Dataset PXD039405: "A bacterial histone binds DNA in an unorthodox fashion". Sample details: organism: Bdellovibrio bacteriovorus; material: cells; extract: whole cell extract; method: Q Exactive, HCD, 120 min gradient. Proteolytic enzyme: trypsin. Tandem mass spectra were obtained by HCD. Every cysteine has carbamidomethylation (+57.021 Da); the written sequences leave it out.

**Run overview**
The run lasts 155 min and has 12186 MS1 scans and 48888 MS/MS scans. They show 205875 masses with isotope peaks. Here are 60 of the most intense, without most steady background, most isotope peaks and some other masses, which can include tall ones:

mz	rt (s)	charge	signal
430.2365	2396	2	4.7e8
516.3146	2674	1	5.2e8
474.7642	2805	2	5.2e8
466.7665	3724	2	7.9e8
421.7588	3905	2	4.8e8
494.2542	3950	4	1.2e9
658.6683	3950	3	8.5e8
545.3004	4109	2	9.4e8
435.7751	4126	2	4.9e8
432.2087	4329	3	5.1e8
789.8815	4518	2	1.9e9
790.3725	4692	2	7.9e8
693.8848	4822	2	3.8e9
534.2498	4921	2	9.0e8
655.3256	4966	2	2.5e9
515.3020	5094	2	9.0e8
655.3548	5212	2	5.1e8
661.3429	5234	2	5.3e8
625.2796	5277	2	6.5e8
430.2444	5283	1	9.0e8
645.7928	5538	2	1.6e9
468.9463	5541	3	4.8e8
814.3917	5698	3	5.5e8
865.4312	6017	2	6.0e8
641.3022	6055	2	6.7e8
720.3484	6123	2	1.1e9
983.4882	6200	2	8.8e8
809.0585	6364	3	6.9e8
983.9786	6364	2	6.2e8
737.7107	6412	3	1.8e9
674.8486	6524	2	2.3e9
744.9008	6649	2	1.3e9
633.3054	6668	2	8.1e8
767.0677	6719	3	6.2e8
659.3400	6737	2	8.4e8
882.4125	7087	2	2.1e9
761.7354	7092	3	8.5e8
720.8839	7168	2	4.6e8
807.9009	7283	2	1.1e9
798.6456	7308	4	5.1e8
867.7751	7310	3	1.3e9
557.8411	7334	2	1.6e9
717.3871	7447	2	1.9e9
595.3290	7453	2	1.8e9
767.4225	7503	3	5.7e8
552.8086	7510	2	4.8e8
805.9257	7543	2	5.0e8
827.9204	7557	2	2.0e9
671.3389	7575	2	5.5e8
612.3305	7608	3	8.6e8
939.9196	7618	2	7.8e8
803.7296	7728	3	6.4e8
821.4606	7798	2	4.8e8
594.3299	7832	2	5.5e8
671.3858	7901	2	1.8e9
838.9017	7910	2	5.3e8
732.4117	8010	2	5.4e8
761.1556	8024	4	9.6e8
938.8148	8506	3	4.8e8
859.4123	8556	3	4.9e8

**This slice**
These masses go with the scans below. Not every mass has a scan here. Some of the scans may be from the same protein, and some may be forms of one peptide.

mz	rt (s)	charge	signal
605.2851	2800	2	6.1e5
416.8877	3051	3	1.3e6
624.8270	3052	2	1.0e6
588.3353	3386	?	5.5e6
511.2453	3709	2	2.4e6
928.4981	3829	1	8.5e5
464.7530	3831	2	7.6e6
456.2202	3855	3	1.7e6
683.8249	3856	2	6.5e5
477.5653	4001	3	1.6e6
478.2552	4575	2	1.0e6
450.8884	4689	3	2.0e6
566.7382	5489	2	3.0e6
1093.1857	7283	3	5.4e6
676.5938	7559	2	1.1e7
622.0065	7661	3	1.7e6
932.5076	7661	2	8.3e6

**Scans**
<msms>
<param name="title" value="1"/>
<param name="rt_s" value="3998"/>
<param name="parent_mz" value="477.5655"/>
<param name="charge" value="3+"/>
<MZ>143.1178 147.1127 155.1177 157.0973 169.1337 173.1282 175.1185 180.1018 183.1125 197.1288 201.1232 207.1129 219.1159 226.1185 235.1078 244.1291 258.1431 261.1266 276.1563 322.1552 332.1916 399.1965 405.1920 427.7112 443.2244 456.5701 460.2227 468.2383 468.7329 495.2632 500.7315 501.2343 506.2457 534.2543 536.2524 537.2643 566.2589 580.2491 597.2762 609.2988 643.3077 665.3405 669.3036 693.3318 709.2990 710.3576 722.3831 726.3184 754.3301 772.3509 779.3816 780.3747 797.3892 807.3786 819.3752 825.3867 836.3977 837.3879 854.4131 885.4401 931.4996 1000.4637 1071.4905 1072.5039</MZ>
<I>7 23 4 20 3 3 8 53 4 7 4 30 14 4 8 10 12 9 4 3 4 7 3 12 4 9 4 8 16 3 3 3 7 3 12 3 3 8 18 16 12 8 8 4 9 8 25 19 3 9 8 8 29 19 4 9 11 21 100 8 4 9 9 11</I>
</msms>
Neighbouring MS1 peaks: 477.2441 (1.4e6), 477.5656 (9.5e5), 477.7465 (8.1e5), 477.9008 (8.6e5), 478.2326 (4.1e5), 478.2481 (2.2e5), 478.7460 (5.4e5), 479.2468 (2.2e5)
Ranked matches: {"LM[+15.9949]VADLEHTEEK": "99%"}
Peaks accounted for: y1 (147.1127) | y2 (276.1563) | y3 (405.1920) | y4 (506.2457) | y5 (643.3077) | y5^2+ (322.1552) | y6 (772.3509) | y7 (885.4401) | y7^2+ (443.2244) | y8 (1000.4637) | y8^2+ (500.7315) | y9 (1071.4905) | y9^2+ (536.2524) | b2 (261.1266) | y2-18 (258.1431) | y6-18 (754.3301) | b2-64 (197.1288) | y8^2+ isotope (501.2343)

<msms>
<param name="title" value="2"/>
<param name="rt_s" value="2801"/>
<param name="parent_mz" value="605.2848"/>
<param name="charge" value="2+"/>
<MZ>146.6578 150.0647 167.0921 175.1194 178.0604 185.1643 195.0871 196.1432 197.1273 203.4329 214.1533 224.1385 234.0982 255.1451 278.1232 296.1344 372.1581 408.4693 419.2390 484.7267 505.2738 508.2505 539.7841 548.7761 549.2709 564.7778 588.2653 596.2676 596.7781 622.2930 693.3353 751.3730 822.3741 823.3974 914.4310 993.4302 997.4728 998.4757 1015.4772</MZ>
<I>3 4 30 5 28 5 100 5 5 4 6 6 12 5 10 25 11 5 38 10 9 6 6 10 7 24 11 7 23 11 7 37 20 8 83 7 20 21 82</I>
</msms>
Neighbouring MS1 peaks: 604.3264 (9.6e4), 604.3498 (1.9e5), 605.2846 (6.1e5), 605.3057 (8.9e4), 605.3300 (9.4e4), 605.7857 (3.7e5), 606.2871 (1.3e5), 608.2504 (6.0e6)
Ranked matches: {"GHTYFSSTGPR": "90%"}
Peaks accounted for: y1 (175.1194) | y7 (751.3730) | y8 (914.4310) | y9 (1015.4772) | y9^2+ (508.2505) | b2 (195.0871) | b3 (296.1344) | y2-17 (255.1451) | y9-18 (997.4728) | b3-18 (278.1232) | b5-18 (588.2653) | a2 (167.0921) | precursor-17^2+ (596.7781) | y9-18 isotope (998.4757)

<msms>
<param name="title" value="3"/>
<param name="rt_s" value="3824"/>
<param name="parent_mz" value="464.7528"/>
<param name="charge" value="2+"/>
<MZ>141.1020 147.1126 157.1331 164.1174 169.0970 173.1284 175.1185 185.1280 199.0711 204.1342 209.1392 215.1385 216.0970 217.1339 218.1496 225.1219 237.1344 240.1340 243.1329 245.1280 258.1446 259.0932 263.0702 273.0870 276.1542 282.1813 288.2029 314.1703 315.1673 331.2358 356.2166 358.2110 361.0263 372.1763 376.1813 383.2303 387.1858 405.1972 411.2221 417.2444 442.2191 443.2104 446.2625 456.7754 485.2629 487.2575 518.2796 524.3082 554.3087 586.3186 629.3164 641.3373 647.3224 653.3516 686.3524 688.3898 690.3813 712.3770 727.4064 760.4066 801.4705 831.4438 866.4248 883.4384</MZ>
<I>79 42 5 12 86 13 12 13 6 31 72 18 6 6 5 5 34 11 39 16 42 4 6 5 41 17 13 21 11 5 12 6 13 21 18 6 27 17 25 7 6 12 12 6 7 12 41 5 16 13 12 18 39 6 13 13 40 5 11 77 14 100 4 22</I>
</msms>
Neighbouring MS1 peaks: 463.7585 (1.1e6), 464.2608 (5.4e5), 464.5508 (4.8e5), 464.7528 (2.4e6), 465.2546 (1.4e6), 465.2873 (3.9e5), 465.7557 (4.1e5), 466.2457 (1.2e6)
Ranked matches: {"PALELEEK": "99%"}
Peaks accounted for: y1 (147.1126) | y2 (276.1542) | y3 (405.1972) | y4 (518.2796) | y5 (647.3224) | y6 (760.4066) | y7 (831.4438) | b2 (169.0970) | b3 (282.1813) | b4 (411.2221) | b5 (524.3082) | b6 (653.3516) | y2-18 (258.1446) | y3-18 (387.1858) | y5-18 (629.3164) | a2 (141.1020) | a4 (383.2303) | internal AL-28 (157.1331) | internal AL (185.1280) | internal LE-28 (215.1385) | internal LE-18 (225.1219) | internal LE (243.1329) | internal EE (259.0932) | internal ALE (314.1703) | internal LEL (356.2166) | internal ELE (372.1763) | internal LELE (485.2629)

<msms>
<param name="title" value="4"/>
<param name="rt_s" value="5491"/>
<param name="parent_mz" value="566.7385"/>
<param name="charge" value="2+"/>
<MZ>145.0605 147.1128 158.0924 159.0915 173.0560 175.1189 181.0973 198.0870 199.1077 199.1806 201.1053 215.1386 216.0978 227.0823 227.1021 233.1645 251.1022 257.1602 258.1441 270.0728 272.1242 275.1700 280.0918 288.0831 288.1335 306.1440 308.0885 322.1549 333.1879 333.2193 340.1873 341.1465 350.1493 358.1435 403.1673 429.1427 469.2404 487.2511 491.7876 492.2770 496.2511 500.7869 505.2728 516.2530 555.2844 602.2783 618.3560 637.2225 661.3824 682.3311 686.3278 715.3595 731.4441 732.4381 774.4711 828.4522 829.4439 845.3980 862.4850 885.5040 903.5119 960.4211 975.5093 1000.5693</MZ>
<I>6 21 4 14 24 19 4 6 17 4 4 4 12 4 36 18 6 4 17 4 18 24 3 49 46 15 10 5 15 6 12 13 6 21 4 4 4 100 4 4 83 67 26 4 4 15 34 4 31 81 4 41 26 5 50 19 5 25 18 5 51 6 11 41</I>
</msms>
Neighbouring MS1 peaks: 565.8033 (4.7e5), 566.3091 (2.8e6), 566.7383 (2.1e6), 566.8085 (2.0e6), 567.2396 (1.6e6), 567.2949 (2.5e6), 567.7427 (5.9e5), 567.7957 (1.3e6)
Ranked matches: {"DGDYWYSAR": "99%"}
Peaks accounted for: y1 (175.1189) | y3 (333.1879) | y4 (496.2511) | y5 (682.3311) | y6 (845.3980) | y7 (960.4211) | b2 (173.0560) | b3 (288.0831) | b5 (637.2225) | y1-17 (158.0924) | b3-18 (270.0728) | a2 (145.0605) | imm(W) (159.0915)
Probably mixed in: GTFIIDPDQK, 2+, precursor 567.30. Ions: y1 (147.1128) | y2 (275.1700) | b3 (306.1440) | y4 (487.2511) | y5 (602.2783) | y6 (715.3595) | y8 (975.5093)

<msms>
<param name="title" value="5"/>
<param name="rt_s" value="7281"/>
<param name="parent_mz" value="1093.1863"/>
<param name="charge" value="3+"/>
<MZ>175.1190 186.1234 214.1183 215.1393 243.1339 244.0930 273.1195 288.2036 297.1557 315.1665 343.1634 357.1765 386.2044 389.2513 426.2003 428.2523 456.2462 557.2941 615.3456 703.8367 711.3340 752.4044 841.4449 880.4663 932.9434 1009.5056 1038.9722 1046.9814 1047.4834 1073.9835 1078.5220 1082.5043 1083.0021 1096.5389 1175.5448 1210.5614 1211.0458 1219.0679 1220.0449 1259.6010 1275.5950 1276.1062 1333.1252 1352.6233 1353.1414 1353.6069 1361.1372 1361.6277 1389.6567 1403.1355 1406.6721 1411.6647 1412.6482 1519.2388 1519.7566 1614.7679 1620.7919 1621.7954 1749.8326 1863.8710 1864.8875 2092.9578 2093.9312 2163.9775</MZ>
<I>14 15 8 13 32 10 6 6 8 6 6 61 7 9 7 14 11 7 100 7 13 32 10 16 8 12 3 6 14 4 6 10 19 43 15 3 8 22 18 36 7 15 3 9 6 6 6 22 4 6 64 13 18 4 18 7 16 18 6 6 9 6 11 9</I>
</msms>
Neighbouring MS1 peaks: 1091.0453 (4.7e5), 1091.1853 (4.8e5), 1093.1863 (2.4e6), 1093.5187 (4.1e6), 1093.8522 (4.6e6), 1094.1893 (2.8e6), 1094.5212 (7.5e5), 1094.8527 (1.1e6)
Ranked matches: {"IENVTGNLSWANDNETIFYSEQHPETLR": "99%"}
Peaks accounted for: y1 (175.1190) | y2 (288.2036) | y3 (389.2513) | y5 (615.3456) | y6 (752.4044) | y7 (880.4663) | y8 (1009.5056) | y9 (1096.5389) | y10 (1259.6010) | y11 (1406.6721) | y11^2+ (703.8367) | y12 (1519.7566) | y13 (1620.7919) | y14 (1749.8326) | y15 (1863.8710) | y17 (2092.9578) | y17^2+ (1046.9814) | y18 (2163.9775) | y18^2+ (1082.5043) | y19^2+ (1175.5448) | y20^2+ (1219.0679) | y21^2+ (1275.5950) | y23^2+ (1361.1372) | y24^2+ (1411.6647) | b2 (243.1339) | b3 (357.1765) | b4 (456.2462) | b5 (557.2941) | b8 (841.4449) | y3-18^2+ (186.1234) | y9-18 (1078.5220) | y11-17 (1389.6567) | y18-17^2+ (1073.9835) | y23-17^2+ (1352.6233) | y24-17^2+ (1403.1355) | b7-17 (711.3340) | a2 (215.1393) | a4 (428.2523) | internal NV (214.1183) | internal EN (244.0930) | internal TGN (273.1195) | internal NVT-18 (297.1557) | internal NVT (315.1665) | internal ENV (343.1634) | internal TGNL (386.2044) | y18^2+ isotope (1083.0021) | y21^2+ isotope (1276.1062) | y13 isotope (1621.7954) | y15 isotope (1864.8875)

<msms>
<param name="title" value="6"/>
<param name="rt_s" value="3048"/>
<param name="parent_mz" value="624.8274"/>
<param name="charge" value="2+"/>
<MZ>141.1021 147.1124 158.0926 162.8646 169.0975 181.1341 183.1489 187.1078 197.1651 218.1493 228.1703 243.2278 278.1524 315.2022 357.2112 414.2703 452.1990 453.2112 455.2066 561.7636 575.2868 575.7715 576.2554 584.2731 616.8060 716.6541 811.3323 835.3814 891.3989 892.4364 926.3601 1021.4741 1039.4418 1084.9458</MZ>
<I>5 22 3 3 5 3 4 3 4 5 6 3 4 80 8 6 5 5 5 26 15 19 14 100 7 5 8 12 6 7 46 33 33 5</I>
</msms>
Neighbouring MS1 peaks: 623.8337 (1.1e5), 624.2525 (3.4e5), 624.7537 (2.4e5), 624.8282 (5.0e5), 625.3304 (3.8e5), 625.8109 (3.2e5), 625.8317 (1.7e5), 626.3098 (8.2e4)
Ranked matches: {"VKEDESFVPAK": "99%"}
Peaks accounted for: y1 (147.1124) | y2 (218.1493) | y3 (315.2022) | y4 (414.2703) | y8 (892.4364) | y9 (1021.4741) | y10^2+ (575.2868) | b2 (228.1703) | b3 (357.2112) | b7 (835.3814)

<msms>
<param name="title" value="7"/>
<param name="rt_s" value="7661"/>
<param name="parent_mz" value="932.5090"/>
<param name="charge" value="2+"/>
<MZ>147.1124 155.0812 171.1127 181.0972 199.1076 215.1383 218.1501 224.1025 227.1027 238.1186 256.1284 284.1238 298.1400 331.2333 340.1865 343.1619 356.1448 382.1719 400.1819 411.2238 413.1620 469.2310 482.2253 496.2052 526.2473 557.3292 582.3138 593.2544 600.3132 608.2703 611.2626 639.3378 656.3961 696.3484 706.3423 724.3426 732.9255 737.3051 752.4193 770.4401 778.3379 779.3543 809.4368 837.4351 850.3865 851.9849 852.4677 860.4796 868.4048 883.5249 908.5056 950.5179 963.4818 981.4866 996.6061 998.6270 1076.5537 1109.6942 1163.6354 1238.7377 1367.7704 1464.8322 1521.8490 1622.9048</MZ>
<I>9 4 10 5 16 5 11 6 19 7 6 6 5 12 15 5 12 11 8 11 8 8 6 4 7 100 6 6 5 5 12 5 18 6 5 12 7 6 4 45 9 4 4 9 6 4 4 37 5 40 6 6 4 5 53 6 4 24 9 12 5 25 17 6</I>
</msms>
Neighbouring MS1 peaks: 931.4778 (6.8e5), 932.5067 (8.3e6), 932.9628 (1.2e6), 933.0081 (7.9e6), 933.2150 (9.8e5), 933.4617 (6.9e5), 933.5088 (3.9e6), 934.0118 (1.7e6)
Ranked matches: {"GSPTGPEEILINVPELAK": "99%"}
Peaks accounted for: y1 (147.1124) | y2 (218.1501) | y3 (331.2333) | y5 (557.3292) | y6 (656.3961) | y7 (770.4401) | y8 (883.5249) | y9 (996.6061) | y10 (1109.6942) | y11 (1238.7377) | y12 (1367.7704) | y13 (1464.8322) | y13^2+ (732.9255) | y14 (1521.8490) | y15 (1622.9048) | y16^2+ (860.4796) | b4 (343.1619) | b5 (400.1819) | b9 (868.4048) | b10 (981.4866) | b3-18 (224.1025) | b5-18 (382.1719) | b7-18 (608.2703) | b8-18 (737.3051) | b9-18 (850.3865) | b10-18 (963.4818) | b11-18 (1076.5537) | internal GP (155.0812) | internal PT-28 (171.1127) | internal PT-18 (181.0972) | internal PT (199.1076) | internal PE (227.1027) | internal PTG-18 (238.1186) | internal PTG (256.1284) | internal GPE (284.1238) | internal PEL (340.1865) | internal PEE (356.1448) | internal PELA (411.2238) | internal PEEI (469.2310) | internal PTGPE (482.2253) | internal PEEIL (582.3138) | internal PTGPEE (611.2626)

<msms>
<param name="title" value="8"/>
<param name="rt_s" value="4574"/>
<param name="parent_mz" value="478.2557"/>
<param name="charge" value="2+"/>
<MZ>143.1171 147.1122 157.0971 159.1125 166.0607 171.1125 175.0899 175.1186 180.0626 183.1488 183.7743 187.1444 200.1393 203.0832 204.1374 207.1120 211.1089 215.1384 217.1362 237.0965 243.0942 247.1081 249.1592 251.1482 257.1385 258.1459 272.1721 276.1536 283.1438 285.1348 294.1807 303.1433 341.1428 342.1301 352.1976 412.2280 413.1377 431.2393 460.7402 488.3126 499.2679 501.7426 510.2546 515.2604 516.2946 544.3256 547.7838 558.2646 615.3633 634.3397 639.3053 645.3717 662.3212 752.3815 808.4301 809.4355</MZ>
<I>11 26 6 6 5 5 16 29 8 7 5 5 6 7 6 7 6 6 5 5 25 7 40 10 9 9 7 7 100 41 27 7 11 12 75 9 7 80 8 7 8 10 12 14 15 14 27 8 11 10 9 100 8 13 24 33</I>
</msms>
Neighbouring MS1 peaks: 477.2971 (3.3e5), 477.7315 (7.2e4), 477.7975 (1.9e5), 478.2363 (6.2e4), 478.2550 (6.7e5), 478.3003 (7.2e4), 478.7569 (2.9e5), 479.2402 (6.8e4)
Ranked matches: {"FYTIHFK": "99%"}
Peaks accounted for: y1 (147.1122) | y2 (294.1807) | y3 (431.2393) | y4 (544.3256) | y5 (645.3717) | y6 (808.4301) | b5 (662.3212) | a2 (283.1438) | internal TIH (352.1976) | internal TIHF (499.2679) | internal YTIH (515.2604)

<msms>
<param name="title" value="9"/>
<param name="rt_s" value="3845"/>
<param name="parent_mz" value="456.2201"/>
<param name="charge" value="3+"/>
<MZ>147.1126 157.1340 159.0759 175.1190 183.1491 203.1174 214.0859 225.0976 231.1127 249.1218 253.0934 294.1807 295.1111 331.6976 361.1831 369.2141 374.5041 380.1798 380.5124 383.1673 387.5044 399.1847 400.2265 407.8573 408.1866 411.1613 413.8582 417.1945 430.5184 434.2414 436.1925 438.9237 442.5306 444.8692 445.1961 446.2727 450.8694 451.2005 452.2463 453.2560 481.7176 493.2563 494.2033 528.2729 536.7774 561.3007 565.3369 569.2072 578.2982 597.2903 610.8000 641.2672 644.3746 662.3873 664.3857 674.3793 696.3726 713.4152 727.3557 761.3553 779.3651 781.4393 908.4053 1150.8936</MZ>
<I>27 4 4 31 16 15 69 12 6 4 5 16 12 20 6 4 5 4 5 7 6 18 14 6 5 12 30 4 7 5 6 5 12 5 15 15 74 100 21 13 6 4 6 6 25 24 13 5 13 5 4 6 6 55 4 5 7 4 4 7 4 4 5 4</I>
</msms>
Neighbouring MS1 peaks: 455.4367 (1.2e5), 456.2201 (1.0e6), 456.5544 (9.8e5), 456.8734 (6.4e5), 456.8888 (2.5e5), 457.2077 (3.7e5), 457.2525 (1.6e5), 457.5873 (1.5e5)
Ranked matches: {"FM[+15.9949]SADHPLGTFK": "99%"}
Peaks accounted for: y1 (147.1126) | y2 (294.1807) | y4 (452.2463) | y5 (565.3369) | y6 (662.3873) | y6^2+ (331.6976) | y7^2+ (400.2265) | y9^2+ (493.2563) | y10^2+ (536.7774) | b2 (295.1111) | y4-18 (434.2414) | y6-18 (644.3746) | y7-18 (781.4393) | b2-64 (231.1127) | b6-64 (641.2672) | internal PLGT (369.2141) | internal SADH (411.1613)

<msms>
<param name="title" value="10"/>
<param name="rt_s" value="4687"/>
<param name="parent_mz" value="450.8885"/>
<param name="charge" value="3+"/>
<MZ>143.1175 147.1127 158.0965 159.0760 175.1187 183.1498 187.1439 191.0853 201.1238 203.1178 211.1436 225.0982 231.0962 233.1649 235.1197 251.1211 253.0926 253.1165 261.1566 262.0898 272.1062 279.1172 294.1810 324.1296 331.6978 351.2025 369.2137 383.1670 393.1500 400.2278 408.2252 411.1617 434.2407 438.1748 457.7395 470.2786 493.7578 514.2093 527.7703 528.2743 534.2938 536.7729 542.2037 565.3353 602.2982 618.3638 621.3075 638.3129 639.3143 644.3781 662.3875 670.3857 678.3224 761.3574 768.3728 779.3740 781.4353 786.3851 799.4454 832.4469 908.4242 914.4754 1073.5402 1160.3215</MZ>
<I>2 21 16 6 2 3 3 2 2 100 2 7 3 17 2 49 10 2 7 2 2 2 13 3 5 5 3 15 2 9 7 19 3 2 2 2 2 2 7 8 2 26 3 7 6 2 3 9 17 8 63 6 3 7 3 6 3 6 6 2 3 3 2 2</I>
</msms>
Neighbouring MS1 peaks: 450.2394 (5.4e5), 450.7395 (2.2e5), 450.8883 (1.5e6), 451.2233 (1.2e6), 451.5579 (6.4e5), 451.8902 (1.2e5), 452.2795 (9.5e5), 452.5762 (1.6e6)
Against scan 9, the neutral mass is about 15.99 Da lighter. Recurring here: that scan's y1, y2, y5, y6, y6^2+, y7^2+ and y10^2+. Shifted by that mass: scan 9's b2 to 279.1172.
Ranked matches: {"FMSADHPLGTFK": "99%"}
Peaks accounted for: y1 (147.1127) | y2 (294.1810) | y5 (565.3353) | y6 (662.3875) | y6^2+ (331.6978) | y7 (799.4454) | y7^2+ (400.2278) | y8 (914.4754) | y8^2+ (457.7395) | y10^2+ (536.7729) | y11^2+ (602.2982) | b2 (279.1172) | y4-18 (434.2407) | y6-18 (644.3781) | y7-18 (781.4353) | y10-18^2+ (527.7703) | a2 (251.1211) | internal SA (159.0760) | internal PL-28 (183.1498) | internal PL (211.1436) | internal DH-28 (225.0982) | internal HP (235.1197) | internal DH (253.0926) | internal ADH (324.1296) | internal PLGT (369.2137) | internal SADH (411.1617) | y10-18^2+ isotope (528.2743)

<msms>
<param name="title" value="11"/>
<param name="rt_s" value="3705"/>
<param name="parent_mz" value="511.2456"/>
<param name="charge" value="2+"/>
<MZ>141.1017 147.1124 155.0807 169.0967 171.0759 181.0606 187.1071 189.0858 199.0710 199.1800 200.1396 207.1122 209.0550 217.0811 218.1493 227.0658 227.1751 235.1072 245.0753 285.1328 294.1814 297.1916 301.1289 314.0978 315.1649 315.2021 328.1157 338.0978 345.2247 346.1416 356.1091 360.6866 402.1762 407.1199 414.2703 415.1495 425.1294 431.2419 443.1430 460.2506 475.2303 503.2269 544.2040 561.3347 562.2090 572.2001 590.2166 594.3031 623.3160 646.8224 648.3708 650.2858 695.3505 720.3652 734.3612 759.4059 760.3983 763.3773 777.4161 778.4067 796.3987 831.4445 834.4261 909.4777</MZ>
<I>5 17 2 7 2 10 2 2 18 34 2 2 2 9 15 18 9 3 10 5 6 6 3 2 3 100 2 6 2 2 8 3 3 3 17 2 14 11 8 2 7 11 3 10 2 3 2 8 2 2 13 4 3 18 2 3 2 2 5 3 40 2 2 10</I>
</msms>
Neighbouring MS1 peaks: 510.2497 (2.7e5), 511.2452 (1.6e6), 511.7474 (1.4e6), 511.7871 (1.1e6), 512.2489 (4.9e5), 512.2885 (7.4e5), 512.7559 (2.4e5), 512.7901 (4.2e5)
Against scan 6, this peptide measures about 227.16 Da lighter. Recurring here: scan 6's y1, y2, y3 and y4.
Ranked matches: {"EDESFVPAK": "99%"}
Peaks accounted for: y1 (147.1124) | y2 (218.1493) | y3 (315.2021) | y4 (414.2703) | y5 (561.3347) | y6 (648.3708) | y7 (777.4161) | b2 (245.0753) | y2-18 (200.1396) | y3-18 (297.1916) | y7-18 (759.4059) | b2-18 (227.0658) | b3-18 (356.1091) | b4-18 (443.1430) | a2 (217.0811) | internal PA-28 (141.1017) | internal PA (169.0967) | internal SF-28 (207.1122) | internal SF (235.1072)
Probably mixed in: ILTTYHFK, 2+, precursor 511.79. Ions: b2 (227.1751) | y2 (294.1814) | y3 (431.2419) | y4 (594.3031) | y5 (695.3505) | y6 (796.3987) | y7 (909.4777)

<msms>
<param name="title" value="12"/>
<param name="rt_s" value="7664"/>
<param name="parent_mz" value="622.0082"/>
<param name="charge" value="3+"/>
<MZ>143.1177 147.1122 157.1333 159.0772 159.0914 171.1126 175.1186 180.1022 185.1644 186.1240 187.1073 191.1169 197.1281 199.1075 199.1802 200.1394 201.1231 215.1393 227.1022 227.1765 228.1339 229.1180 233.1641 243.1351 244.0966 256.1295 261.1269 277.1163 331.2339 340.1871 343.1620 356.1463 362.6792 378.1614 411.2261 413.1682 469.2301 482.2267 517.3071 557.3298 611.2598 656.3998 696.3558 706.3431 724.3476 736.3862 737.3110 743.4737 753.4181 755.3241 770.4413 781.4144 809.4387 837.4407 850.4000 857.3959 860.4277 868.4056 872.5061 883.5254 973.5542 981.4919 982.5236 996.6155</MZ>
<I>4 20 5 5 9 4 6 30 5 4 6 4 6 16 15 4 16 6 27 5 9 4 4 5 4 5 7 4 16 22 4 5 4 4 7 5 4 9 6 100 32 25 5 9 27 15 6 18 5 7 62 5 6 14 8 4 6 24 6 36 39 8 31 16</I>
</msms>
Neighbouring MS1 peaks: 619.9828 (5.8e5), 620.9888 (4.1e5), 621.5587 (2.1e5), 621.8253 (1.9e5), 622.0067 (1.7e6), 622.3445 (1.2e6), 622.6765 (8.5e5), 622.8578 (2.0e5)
Same neutral mass as scan 7, at another charge and at about the same time. Recurring here: that scan's b10, y1, y3, y5, y6, y7, y8 and y9.
Ranked matches: {"GSPTGPEEILINVPELAK": "99%"}
Peaks accounted for: y1 (147.1122) | y3 (331.2339) | y5 (557.3298) | y6 (656.3998) | y7 (770.4413) | y8 (883.5254) | y9 (996.6155) | b4 (343.1620) | b8 (755.3241) | b9 (868.4056) | b10 (981.4919) | y2-18 (200.1394) | y2-17 (201.1231) | y7-17 (753.4181) | b8-18 (737.3110) | b9-18 (850.4000) | internal TG (159.0772) | internal PT-28 (171.1126) | internal VP (197.1281) | internal PT (199.1075) | internal IL-28 (199.1802) | internal EI-28 (215.1393) | internal PE (227.1022) | internal IL (227.1765) | internal IN (228.1339) | internal EI (243.1351) | internal PTG (256.1295) | internal PEL (340.1871) | internal PEE (356.1463) | internal PELA (411.2261) | internal GPEE (413.1682) | internal PEEI (469.2301) | internal PTGPE (482.2267)

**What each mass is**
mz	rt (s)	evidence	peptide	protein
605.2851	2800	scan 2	GHTYFSSTGPR	ptrB
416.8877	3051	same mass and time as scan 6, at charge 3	VKEDESFVPAK	ptrB
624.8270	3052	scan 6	VKEDESFVPAK	ptrB
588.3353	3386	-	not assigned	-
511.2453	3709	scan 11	EDESFVPAK	ptrB
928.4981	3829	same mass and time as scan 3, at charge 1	PALELEEK	ptrB
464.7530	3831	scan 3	PALELEEK	ptrB
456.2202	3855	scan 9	FM[+15.9949]SADHPLGTFK	ptrB
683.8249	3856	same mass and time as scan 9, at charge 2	FM[+15.9949]SADHPLGTFK	ptrB
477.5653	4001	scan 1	LM[+15.9949]VADLEHTEEK	ptrB
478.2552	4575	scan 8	FYTIHFK	ptrB
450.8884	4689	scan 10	FMSADHPLGTFK	ptrB
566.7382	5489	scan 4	DGDYWYSAR	ptrB
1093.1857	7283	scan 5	IENVTGNLSWANDNETIFYSEQHPETLR	ptrB
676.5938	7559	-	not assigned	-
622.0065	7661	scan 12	GSPTGPEEILINVPELAK	ptrB
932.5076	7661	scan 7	GSPTGPEEILINVPELAK	ptrB

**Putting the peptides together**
- Scans 1, 2, 3, 4, 5, 6, 7, 8, 9, 10, 11 and 12: 10 peptides of PtrB protein (ptrB, Q6MII2). These scans cover residues 72-79, 88-107, 122-150, 169-175, 187-214, 266-277 and 310-321 of its 697 residues.